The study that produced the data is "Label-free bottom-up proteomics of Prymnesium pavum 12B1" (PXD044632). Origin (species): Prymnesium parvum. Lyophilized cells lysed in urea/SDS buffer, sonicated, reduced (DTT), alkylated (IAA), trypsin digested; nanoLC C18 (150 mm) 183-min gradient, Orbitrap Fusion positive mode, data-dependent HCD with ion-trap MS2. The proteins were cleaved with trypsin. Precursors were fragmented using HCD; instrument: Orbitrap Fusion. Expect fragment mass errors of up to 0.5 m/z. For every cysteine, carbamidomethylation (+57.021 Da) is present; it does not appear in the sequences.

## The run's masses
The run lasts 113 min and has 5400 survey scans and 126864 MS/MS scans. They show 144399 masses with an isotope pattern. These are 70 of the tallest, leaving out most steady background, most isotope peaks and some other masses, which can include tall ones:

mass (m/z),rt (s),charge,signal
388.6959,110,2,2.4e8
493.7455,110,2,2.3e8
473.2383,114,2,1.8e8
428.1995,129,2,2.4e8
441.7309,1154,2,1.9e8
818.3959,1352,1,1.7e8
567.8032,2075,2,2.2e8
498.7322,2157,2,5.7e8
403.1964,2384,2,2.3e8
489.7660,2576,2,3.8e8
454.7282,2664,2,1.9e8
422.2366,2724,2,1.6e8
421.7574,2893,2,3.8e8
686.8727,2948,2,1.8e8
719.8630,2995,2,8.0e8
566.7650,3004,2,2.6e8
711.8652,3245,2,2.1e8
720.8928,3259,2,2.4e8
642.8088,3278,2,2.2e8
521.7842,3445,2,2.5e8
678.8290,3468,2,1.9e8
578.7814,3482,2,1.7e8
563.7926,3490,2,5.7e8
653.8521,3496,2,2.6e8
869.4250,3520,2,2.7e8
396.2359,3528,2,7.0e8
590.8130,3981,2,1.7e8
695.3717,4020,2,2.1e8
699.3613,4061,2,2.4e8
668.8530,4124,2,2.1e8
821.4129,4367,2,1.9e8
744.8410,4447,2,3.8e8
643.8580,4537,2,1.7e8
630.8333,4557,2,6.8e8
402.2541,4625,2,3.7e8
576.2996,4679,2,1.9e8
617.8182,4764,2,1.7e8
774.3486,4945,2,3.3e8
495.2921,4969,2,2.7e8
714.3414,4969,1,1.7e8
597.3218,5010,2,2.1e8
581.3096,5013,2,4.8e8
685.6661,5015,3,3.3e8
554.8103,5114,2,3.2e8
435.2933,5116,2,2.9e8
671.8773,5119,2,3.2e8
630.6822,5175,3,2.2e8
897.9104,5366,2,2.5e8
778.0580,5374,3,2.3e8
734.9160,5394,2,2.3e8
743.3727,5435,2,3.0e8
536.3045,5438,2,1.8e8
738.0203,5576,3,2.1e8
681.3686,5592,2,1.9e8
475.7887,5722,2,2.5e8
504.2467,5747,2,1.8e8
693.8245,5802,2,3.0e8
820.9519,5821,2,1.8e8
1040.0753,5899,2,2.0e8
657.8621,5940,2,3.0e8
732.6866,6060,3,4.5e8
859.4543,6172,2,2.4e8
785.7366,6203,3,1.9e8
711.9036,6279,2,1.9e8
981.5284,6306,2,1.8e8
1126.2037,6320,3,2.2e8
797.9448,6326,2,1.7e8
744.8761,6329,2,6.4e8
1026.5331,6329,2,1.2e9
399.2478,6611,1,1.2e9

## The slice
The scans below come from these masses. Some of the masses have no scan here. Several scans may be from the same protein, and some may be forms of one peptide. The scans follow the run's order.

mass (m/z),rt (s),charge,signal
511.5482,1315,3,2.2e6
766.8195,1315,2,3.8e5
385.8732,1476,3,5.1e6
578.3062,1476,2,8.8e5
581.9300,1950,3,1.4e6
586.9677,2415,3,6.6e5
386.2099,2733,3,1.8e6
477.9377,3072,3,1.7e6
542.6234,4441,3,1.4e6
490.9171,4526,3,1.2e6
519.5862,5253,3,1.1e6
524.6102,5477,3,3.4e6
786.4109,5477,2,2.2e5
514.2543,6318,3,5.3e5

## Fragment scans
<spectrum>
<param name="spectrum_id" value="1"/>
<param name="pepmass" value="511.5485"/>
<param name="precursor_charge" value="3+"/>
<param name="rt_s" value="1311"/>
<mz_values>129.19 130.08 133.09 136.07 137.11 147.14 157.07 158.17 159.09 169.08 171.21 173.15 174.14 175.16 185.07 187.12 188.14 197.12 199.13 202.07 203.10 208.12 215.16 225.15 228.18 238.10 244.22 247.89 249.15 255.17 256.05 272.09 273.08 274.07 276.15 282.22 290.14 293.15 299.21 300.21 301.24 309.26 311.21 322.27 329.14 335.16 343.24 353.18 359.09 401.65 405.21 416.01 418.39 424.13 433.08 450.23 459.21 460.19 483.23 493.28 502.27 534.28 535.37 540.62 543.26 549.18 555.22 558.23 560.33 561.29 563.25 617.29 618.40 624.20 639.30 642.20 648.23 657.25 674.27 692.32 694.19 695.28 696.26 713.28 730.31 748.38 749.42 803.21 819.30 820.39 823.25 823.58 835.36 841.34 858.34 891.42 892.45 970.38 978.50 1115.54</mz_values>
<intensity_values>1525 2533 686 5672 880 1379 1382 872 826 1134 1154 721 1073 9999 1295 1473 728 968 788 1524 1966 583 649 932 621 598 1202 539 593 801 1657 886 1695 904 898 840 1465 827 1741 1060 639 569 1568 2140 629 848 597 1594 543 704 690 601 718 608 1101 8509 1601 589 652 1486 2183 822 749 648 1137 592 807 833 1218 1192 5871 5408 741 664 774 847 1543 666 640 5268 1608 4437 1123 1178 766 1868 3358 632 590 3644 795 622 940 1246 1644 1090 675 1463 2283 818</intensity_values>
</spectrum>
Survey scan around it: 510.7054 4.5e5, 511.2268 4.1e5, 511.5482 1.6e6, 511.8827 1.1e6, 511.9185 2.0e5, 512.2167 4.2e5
Assigned peaks:
175.16,y1
185.07,b2-H2O
203.10,b2
272.09,b3-H2O or y2-H2O
282.22,y4++
290.14,y2 or b3
450.23,y3
555.22,b5
558.23,y9++
563.25,y4
642.20,b6
674.27,y5-H2O
692.32,y5
695.28,b7-H2O
696.26,b7-H2O M+1
713.28,b7
820.39,y6
841.34,b8
891.42,y7
892.45,y7 M+1
970.38,b9
978.50,y8
1115.54,y9
Interpretation: DSSQHSAQEICDR
Estimated confidence: 0.99
Protein: enoyl-CoA hydratase (AB1Y20_000089, A0AB34K5D5)

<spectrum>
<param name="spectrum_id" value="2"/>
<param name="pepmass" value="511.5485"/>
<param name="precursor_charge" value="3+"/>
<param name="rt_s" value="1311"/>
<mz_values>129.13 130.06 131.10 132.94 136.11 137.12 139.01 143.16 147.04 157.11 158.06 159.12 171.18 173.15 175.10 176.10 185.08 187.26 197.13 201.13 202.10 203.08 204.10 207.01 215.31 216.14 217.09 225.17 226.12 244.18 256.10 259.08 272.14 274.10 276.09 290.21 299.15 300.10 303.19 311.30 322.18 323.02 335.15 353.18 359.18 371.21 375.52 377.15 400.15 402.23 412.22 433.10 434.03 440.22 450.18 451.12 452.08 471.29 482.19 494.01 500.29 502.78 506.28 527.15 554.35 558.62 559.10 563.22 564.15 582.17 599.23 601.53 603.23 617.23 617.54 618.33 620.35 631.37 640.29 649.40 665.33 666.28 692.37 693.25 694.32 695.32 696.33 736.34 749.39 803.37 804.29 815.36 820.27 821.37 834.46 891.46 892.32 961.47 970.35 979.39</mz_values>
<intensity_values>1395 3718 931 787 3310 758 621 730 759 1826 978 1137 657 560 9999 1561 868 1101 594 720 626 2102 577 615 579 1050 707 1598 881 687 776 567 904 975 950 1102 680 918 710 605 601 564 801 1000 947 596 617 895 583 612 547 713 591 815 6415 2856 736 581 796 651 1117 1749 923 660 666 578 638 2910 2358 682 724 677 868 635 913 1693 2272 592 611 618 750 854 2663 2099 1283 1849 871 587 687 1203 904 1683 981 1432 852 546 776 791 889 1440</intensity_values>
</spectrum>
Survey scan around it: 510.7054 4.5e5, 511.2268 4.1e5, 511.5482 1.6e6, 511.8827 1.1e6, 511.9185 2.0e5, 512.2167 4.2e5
The same precursor as scan 1 and at about the same time. Shared peaks include that scan's b2, b9, y1, y3, y4, y5, y6 and y7.
Assigned peaks:
157.11,y1-H2O
175.10,y1
185.08,b2-H2O
203.08,b2
272.14,b3-H2O or y2-H2O
290.21,y2
400.15,b4-H2O
433.10,y3-NH3
450.18,y3
563.22,y4
666.28,y11++
692.37,y5
695.32,b7-H2O
696.33,b7-H2O M+1
803.37,y6-NH3
820.27,y6
891.46,y7
970.35,b9
Interpretation: DSSQHSAQEICDR
Estimated confidence: 0.99
Protein: enoyl-CoA hydratase (AB1Y20_000089, A0AB34K5D5)

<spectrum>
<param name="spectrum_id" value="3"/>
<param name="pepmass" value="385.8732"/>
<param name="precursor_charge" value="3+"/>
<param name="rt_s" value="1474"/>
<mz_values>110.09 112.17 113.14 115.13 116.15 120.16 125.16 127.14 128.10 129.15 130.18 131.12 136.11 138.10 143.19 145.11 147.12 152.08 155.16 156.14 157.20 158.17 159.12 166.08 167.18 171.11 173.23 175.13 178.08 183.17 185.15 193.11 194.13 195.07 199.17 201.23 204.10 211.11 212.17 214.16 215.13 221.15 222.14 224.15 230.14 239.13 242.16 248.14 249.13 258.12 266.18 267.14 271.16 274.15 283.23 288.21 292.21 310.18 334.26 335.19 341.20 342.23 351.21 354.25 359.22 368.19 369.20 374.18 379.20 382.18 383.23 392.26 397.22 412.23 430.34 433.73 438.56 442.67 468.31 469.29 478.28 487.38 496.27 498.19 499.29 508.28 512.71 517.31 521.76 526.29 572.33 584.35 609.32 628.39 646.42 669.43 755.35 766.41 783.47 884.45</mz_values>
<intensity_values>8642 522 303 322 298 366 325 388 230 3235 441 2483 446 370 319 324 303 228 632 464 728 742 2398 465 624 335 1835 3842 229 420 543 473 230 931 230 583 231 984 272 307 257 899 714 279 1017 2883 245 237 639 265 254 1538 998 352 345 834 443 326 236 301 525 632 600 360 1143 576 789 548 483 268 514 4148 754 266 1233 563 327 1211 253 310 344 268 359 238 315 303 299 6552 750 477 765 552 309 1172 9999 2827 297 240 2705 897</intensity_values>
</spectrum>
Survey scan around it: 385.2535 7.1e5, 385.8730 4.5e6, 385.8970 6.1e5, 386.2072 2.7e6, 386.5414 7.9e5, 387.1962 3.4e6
Assigned peaks:
110.09,imm. H
173.23,a2
175.13,y1
201.23,b2
271.16,y2-NH3
288.21,y2
359.22,y3
392.26,y7++
430.34,y4
442.67,y8++
517.31,y5
628.39,y6-H2O
646.42,y6
783.47,y7
884.45,y8
Interpretation: LSATHESAALR
Estimated confidence: 0.99
Protein: enoyl-CoA hydratase (AB1Y20_000089, A0AB34K5D5)

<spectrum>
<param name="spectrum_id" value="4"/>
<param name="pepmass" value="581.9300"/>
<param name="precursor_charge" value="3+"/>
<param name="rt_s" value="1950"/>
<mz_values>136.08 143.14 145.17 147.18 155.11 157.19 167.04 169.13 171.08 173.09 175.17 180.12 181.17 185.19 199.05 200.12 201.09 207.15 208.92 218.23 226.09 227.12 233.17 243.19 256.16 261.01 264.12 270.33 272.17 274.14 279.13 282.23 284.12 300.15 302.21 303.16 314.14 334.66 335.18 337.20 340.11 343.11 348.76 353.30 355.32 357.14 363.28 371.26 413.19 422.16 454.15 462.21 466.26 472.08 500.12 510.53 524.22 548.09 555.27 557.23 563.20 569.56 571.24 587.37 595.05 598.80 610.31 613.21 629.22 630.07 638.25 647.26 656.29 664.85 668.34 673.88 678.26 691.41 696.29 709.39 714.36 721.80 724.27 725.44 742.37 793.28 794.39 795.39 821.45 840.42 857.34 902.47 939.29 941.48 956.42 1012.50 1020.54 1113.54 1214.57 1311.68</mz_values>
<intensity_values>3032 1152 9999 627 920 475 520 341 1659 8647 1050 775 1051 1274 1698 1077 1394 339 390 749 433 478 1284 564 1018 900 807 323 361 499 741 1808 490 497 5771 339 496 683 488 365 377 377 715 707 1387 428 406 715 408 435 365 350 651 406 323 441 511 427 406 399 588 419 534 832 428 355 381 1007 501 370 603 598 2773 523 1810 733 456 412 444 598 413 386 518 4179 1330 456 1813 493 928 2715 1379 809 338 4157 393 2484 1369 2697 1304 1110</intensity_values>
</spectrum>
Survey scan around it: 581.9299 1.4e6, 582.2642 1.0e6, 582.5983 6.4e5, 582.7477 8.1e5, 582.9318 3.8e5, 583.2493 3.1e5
Assigned peaks:
145.17,a2
147.18,y1
155.11,b2-H2O
173.09,b2
201.09,y2-NH3
218.23,y2
274.14,a3
284.12,b3-H2O
302.21,b3
337.20,y3-H2O
355.32,y3
466.26,y4-H2O
571.24,y5
587.37,b12++
613.21,b6-H2O
656.29,y13++
668.34,y6
714.36,b7-H2O
725.44,y7
840.42,y8
941.48,y9
1012.50,y10
1113.54,y11
1214.57,y12
1311.68,y13
Interpretation: TAEMPTTATDGPSEHAK
Estimated confidence: 0.99
Protein: Ciliary microtubule inner protein 2A-C-like domain-containing protein (AB1Y20_002407, A0AB34JB08)

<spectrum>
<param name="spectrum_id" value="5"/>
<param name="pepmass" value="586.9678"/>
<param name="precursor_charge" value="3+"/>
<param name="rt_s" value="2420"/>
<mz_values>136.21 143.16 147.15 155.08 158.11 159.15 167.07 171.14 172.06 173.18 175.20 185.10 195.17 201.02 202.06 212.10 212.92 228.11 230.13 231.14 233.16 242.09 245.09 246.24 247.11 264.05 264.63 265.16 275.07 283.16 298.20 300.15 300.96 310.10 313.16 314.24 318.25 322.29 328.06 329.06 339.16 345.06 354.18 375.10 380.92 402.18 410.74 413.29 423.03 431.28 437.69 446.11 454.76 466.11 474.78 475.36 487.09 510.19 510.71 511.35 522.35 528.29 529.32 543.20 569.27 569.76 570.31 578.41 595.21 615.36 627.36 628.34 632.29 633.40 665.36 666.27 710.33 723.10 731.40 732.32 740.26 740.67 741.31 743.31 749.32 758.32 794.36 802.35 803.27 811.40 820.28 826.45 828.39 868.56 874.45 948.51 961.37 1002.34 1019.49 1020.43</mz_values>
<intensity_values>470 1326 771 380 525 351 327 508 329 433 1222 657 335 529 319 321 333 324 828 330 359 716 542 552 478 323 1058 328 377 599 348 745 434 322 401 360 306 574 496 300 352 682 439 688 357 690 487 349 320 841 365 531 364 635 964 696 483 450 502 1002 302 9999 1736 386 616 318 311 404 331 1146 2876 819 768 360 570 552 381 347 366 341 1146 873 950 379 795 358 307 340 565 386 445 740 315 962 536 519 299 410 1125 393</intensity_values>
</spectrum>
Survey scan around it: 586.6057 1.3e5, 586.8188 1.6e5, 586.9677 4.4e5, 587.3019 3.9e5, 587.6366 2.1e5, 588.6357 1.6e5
Assigned peaks:
175.20,y1
246.24,y2
264.63,y5++
431.28,y4
474.78,b12++
511.35,y5-NH3
528.29,y5
529.32,y5 M+1
627.36,y6
628.34,y6 M+1
749.32,b9
868.56,y9
948.51,b12
1019.49,b13
1020.43,b13 M+1
Interpretation: QPHSGGAGGAAGALVPGQAR
Estimated confidence: 0.99
Protein: Thioredoxin domain-containing protein (AB1Y20_003364, A0AB34JDV6)

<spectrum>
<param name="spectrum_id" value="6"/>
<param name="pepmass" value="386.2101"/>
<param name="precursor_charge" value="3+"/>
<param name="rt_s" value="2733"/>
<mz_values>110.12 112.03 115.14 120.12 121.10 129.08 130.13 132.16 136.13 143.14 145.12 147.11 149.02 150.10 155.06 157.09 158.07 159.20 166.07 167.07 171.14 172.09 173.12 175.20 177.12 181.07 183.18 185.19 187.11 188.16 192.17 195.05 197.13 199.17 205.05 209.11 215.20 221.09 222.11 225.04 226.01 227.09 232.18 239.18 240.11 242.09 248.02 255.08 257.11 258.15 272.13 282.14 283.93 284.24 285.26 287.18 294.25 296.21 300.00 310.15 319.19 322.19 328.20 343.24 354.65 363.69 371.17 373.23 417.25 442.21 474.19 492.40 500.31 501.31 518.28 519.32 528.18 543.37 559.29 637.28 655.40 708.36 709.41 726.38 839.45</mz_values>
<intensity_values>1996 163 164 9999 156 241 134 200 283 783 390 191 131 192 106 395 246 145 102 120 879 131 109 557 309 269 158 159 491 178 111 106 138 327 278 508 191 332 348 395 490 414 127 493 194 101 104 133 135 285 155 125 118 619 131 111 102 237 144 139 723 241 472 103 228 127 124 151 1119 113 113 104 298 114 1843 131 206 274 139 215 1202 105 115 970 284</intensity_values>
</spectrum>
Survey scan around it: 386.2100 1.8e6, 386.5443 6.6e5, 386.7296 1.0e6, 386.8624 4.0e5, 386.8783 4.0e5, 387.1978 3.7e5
Assigned peaks:
110.12,imm. H
120.12,imm. F
175.20,y1
177.12,a2
187.11,b2-H2O
205.05,b2
209.11,y4++
328.20,y6++
417.25,y4
500.31,y5-H2O
501.31,y5-H2O M+1
518.28,y5
519.32,y5 M+1
655.40,y6
726.38,y7
839.45,y8
Interpretation: FGLLAHTGQGR
Estimated confidence: 0.99
Protein: Valine--tRNA ligase, mitochondrial (AB1Y20_001147, A0AB34KA75)

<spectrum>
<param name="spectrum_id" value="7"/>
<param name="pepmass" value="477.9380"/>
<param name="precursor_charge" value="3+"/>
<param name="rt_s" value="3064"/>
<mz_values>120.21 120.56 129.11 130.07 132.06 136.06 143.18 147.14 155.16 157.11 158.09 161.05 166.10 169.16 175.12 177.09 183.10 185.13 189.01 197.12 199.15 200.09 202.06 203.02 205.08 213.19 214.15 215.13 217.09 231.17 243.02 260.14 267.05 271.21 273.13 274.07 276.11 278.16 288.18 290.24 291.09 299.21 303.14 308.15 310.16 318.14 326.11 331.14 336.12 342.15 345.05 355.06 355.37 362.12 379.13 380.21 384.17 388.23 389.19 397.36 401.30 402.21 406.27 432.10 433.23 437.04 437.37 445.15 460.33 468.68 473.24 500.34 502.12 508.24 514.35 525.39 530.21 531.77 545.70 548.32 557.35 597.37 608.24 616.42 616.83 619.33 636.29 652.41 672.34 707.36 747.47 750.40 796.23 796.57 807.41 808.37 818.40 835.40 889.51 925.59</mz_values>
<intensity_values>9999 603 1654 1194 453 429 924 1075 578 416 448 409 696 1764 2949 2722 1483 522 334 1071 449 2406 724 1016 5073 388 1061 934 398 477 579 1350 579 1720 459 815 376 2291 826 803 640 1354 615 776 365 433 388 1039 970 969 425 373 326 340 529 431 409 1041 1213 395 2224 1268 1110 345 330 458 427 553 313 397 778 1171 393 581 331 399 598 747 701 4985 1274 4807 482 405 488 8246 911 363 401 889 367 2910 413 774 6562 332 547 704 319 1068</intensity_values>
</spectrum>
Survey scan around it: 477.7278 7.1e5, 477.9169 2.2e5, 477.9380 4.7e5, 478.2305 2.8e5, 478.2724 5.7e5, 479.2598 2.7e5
Assigned peaks:
157.11,y1-H2O
158.09,y1-NH3
175.12,y1
183.10,b2-NH3
200.09,b2
271.21,y2-NH3
288.18,y2
299.21,y5++
401.30,y3
500.34,y4
531.77,y9++
597.37,y5
616.83,y11++
636.29,b6
707.36,b7
796.57,y7
835.40,b8
925.59,y8
Interpretation: AQGLHEAQPVLIR
Estimated confidence: 0.99
Protein: NACHT domain-containing protein (AB1Y20_011556, A0AB34IIW4)

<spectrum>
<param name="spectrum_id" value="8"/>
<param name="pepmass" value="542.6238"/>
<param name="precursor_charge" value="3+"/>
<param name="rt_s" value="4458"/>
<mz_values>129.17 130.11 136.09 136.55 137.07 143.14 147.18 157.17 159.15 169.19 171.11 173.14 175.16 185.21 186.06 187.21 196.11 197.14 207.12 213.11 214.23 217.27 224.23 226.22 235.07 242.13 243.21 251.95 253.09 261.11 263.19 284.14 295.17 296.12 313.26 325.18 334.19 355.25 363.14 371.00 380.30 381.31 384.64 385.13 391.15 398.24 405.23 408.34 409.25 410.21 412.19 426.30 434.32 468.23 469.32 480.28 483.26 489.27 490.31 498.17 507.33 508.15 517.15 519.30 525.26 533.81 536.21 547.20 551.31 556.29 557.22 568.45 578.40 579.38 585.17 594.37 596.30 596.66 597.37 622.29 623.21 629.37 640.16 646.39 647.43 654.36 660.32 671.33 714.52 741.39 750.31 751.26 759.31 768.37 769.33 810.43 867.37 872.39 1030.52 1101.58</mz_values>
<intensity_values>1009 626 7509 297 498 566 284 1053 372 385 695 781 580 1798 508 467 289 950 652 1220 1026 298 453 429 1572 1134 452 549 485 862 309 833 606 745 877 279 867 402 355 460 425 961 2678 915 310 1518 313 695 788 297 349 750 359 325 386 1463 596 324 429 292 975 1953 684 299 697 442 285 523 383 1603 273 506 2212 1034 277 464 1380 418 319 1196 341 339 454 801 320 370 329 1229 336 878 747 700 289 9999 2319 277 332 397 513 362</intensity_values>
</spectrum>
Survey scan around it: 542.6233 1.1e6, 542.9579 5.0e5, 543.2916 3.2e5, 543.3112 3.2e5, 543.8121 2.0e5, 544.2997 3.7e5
Assigned peaks:
129.17,y1-H2O
136.09,imm. Y
147.18,y1
235.07,y4++
242.13,b2
261.11,y2
295.17,b3-H2O
296.12,b3-NH3
313.26,b3
384.64,y7++
398.24,y3
409.25,b4-NH3
410.21,b4-NH3 M+1
426.30,b4
434.32,y8++
525.26,b5
551.31,y10++
556.29,y5
557.22,y5 M+1
578.40,b6-H2O
596.30,b6
671.33,y6
741.39,b7-H2O
768.37,y7
769.33,y7 M+1
867.37,y8
1030.52,y9
1101.58,y10
Interpretation: QLAIVAYVPDSAHNK
Estimated confidence: 0.99
Protein: Elongation factor 1-beta (AB1Y20_000683, A0AB34K8Q3)

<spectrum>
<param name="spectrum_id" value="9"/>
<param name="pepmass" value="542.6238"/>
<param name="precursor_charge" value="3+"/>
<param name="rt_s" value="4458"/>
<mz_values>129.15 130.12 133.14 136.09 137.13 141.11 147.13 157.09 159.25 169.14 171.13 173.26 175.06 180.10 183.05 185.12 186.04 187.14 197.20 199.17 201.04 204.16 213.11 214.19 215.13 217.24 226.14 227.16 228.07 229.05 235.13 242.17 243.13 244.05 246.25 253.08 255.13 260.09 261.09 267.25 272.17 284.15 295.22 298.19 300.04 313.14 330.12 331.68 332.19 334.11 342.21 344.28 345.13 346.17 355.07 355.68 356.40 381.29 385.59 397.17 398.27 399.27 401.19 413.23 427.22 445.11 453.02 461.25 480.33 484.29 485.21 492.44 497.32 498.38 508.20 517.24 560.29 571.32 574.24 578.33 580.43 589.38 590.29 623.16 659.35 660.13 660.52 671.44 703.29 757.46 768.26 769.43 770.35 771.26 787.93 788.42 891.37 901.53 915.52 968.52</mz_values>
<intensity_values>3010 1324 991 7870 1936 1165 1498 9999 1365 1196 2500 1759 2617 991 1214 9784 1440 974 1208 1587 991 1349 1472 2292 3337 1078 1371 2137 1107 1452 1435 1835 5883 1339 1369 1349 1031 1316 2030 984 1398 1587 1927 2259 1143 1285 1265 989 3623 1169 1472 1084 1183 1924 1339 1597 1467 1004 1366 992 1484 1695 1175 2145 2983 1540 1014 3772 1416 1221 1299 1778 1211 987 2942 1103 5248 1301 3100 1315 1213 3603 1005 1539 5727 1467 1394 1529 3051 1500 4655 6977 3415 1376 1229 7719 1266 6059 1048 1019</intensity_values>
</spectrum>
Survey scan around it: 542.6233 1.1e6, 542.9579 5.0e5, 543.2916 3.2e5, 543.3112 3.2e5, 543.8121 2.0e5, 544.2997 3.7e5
Same precursor as scan 8 and at about the same time. Recurring here: scan 8's b2, b3, y1, y2, y3, y6 and y7.
Assigned peaks:
129.15,y1-H2O
136.09,imm. Y
147.13,y1
214.19,a2
242.17,b2
243.13,y2-H2O
261.09,y2
295.22,b3-H2O
313.14,b3
398.27,y3
578.33,b6-H2O
671.44,y6
768.26,y7
Interpretation: QLAIVAYVPDSAHNK
Estimated confidence: 0.85
Protein: Elongation factor 1-beta (AB1Y20_000683, A0AB34K8Q3)

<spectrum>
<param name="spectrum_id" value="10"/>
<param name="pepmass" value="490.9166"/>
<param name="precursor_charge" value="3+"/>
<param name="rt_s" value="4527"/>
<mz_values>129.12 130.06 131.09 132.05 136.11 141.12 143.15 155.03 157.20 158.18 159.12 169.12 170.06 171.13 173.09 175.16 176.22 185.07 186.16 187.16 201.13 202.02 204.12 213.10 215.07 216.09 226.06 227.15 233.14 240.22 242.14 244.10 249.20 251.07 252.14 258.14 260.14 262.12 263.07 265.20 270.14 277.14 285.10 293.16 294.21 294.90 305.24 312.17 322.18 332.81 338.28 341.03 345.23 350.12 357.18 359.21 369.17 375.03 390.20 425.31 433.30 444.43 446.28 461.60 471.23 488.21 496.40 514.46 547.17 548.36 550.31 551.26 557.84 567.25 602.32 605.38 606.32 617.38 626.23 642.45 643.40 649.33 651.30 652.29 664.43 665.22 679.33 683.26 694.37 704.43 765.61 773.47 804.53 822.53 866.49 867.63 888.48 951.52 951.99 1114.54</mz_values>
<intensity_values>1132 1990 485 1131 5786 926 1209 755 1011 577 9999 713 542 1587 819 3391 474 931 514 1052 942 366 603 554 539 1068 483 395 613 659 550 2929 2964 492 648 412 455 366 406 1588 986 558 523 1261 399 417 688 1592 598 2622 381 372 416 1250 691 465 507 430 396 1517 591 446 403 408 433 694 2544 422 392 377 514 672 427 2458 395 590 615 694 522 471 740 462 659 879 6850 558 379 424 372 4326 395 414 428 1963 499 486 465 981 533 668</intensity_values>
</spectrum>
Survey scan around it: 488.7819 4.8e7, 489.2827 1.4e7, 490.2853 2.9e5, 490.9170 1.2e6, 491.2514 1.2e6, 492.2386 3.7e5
Assigned peaks:
136.11,imm. Y
143.15,a2
159.12,imm. W
171.13,b2
175.16,y1
312.17,y2
332.81,y6++
357.18,b3
425.31,y3
496.40,y4
550.31,y5-NH3
557.84,y10++
567.25,y5
649.33,b5
664.43,y6
679.33,y12++
822.53,y8
951.52,y9
1114.54,y10
Interpretation: LGWYEGTPAALHR
Estimated confidence: 0.99
Protein: Glutathione transferase (AB1Y20_009897, A0AB34K1Q1)

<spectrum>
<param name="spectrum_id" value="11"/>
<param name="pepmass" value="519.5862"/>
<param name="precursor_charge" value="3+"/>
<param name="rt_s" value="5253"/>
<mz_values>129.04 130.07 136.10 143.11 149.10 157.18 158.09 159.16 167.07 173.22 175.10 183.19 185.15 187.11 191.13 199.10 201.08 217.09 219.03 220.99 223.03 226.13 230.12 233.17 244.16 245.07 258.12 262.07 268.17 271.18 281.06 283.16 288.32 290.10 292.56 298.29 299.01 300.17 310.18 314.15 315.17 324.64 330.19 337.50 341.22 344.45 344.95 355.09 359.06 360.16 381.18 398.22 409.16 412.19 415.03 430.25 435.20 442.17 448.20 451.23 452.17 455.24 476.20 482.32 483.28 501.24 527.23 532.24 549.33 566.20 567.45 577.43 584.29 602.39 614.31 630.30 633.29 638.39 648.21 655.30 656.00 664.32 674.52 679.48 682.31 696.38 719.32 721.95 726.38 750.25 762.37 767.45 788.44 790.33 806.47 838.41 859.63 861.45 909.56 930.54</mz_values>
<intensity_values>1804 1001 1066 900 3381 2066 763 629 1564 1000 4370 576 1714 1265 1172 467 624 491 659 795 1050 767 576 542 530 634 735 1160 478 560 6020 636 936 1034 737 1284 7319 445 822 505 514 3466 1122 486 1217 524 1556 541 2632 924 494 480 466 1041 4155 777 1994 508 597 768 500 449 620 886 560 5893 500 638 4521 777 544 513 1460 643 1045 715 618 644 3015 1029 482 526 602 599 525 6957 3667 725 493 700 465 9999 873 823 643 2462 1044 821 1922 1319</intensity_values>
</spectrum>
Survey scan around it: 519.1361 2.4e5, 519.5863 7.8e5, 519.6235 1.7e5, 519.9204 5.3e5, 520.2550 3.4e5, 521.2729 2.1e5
Assigned peaks:
157.18,y1-H2O
175.10,y1
226.13,b2-H2O
244.16,b2
271.18,y2-NH3
288.32,y2
324.64,b6++
341.22,b3-H2O
359.06,b3
412.19,b4-H2O
430.25,b4
435.20,y3
455.24,y8++
501.24,b5
532.24,y4-NH3
549.33,y4
630.30,b6-H2O
648.21,b6
696.38,y5
719.32,b7
767.45,y6
790.33,b8
838.41,y7
861.45,b9
909.56,y8
Interpretation: DKDAAM(+15.99)AAAFNFLR
Estimated confidence: 0.99
Protein: Elongation factor 1-beta (AB1Y20_000683, A0AB34K8Q3)

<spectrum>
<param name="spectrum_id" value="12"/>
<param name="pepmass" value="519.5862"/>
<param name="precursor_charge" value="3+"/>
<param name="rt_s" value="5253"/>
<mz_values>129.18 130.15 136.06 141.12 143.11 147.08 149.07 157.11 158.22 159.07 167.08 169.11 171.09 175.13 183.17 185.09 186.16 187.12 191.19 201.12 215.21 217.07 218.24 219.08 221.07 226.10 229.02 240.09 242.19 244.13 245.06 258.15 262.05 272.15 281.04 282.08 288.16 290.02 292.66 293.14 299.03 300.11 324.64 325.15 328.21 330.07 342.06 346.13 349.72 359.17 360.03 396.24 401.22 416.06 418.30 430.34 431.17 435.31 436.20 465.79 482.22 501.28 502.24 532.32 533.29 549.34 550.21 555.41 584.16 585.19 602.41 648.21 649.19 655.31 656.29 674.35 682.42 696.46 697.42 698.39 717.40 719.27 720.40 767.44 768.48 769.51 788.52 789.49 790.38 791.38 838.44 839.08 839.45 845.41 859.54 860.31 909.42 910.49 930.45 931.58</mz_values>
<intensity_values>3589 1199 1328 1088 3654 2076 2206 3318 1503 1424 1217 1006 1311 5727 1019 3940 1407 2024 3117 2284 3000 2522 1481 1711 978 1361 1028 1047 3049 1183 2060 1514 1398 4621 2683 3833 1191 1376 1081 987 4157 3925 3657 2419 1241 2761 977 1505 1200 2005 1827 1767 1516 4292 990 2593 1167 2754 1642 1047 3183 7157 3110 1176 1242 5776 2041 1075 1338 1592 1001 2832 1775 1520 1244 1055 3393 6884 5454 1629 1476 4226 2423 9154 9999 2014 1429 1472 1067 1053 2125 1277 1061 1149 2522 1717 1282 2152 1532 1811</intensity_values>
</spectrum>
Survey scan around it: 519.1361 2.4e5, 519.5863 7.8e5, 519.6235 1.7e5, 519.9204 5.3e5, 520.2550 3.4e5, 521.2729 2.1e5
Same precursor as scan 11 and at about the same time. The peaks in common include scan 11's y1, y2, y3, y4, y5, y6, y7 and y8.
Assigned peaks:
157.11,y1-H2O
175.13,y1
226.10,b2-H2O
244.13,b2
288.16,y2
324.64,b6++
359.17,b3
418.30,y3-NH3
435.31,y3
501.28,b5
502.24,b5 M+1
532.32,y4-NH3
549.34,y4
550.21,y4 M+1
648.21,b6
696.46,y5
719.27,b7
720.40,b7 M+1
767.44,y6
838.44,y7
909.42,y8
Interpretation: DKDAAM(+15.99)AAAFNFLR
Estimated confidence: 0.99
Protein: Elongation factor 1-beta (AB1Y20_000683, A0AB34K8Q3)

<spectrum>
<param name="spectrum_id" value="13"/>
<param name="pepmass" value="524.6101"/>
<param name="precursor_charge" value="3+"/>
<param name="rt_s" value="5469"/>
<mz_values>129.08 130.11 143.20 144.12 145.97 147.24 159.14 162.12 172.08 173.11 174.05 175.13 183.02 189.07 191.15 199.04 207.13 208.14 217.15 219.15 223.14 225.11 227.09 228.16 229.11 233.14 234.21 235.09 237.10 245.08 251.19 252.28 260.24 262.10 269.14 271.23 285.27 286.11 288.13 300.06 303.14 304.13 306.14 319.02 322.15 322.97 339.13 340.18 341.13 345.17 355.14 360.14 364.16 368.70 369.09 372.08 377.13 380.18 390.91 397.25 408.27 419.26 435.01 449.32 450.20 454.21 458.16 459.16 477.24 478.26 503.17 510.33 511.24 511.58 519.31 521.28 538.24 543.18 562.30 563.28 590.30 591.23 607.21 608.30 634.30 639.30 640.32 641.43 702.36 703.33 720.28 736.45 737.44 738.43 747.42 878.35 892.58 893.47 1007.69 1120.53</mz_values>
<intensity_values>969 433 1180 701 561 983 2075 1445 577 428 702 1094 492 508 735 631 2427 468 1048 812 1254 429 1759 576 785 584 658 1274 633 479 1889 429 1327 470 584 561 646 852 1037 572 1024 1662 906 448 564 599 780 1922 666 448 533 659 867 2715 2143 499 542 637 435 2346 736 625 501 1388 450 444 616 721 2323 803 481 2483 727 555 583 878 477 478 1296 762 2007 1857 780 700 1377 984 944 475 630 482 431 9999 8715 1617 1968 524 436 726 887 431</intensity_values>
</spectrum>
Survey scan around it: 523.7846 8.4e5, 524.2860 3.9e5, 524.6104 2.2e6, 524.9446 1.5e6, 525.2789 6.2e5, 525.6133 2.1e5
Assigned peaks:
129.08,y1-H2O
147.24,y1
207.13,a2
217.15,b2-H2O
235.09,b2
260.24,y2
304.13,b3-H2O
322.15,b3
368.70,y6++
397.25,y3
510.33,y4
511.24,y4 M+1
639.30,y5
736.45,y6
892.58,y8
Interpretation: FSSMLNGVPELHLK
Estimated confidence: 0.99
Protein: Ribosomal subunit interface protein (AB1Y20_003707, A0AB34J4M6)

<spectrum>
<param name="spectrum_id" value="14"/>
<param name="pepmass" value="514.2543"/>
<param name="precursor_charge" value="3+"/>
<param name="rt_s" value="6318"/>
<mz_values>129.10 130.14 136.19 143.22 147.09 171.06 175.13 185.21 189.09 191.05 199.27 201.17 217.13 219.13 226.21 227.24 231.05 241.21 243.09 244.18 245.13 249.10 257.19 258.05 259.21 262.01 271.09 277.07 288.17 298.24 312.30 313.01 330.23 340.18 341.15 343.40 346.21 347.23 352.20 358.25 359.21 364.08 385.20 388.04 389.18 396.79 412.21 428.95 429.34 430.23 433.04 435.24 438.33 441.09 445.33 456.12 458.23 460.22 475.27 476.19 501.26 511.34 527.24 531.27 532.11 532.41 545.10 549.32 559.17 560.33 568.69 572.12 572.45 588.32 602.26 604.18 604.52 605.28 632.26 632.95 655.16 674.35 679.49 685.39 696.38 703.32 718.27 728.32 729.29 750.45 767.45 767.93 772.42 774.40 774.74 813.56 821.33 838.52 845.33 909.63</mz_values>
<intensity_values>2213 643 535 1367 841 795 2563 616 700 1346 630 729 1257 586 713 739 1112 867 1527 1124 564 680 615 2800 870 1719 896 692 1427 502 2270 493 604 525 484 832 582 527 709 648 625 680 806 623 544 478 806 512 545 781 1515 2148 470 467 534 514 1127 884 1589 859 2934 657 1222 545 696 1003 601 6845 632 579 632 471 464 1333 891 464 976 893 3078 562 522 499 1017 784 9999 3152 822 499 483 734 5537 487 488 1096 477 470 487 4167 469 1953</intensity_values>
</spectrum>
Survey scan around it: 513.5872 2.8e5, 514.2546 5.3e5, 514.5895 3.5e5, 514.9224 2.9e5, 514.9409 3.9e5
Against scan 11, this peptide measures about 16.00 Da lighter. The peaks in common include scan 11's y1, y2, y3, y4, y5, y6, y7 and y8. Moved by the same mass: that scan's b6 to 632.26, b7 to 703.32, b8 to 774.40, b9 to 845.33.
Assigned peaks:
175.13,y1
288.17,y2
343.40,b7-H2O++
352.20,b7++
412.21,b4-H2O
430.23,b4
435.24,y3
501.26,b5
531.27,y4-H2O
549.32,y4
632.26,b6
696.38,y5
703.32,b7
750.45,y6-NH3
767.45,y6
774.40,b8
838.52,y7
845.33,b9
909.63,y8
Interpretation: DKDAAMAAAFNFLR
Estimated confidence: 0.99
Protein: Elongation factor 1-beta (AB1Y20_000683, A0AB34K8Q3)

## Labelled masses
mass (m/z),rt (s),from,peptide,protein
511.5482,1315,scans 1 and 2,DSSQHSAQEICDR,enoyl-CoA hydratase (A0AB34K5D5)
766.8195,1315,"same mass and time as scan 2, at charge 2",DSSQHSAQEICDR,enoyl-CoA hydratase (A0AB34K5D5)
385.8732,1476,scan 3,LSATHESAALR,enoyl-CoA hydratase (A0AB34K5D5)
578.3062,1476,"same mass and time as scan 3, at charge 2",LSATHESAALR,enoyl-CoA hydratase (A0AB34K5D5)
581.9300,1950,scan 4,TAEMPTTATDGPSEHAK,Ciliary microtubule inner protein 2A-C-like domain-containing protein (A0AB34JB08)
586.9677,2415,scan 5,QPHSGGAGGAAGALVPGQAR,Thioredoxin domain-containing protein (A0AB34JDV6)
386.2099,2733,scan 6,FGLLAHTGQGR,"Valine--tRNA ligase, mitochondrial (A0AB34KA75)"
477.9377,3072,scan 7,AQGLHEAQPVLIR,NACHT domain-containing protein (A0AB34IIW4)
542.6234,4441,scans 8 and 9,QLAIVAYVPDSAHNK,Elongation factor 1-beta (A0AB34K8Q3)
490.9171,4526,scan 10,LGWYEGTPAALHR,Glutathione transferase (A0AB34K1Q1)
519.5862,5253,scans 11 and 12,DKDAAM(+15.99)AAAFNFLR,Elongation factor 1-beta (A0AB34K8Q3)
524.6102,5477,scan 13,FSSMLNGVPELHLK,Ribosomal subunit interface protein (A0AB34J4M6)
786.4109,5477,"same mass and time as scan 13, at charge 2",FSSMLNGVPELHLK,Ribosomal subunit interface protein (A0AB34J4M6)
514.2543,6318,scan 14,DKDAAMAAAFNFLR,Elongation factor 1-beta (A0AB34K8Q3)

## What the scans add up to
- Scans 1, 2 and 3: 2 peptides of enoyl-CoA hydratase (AB1Y20_000089, A0AB34K5D5). These scans cover residues 302-312 and 647-659 of its 745 residues.
- Scans 8, 9, 11, 12 and 14: 2 peptides of Elongation factor 1-beta (AB1Y20_000683, A0AB34K8Q3). These scans cover residues 215-229 and 284-297 of its 326 residues.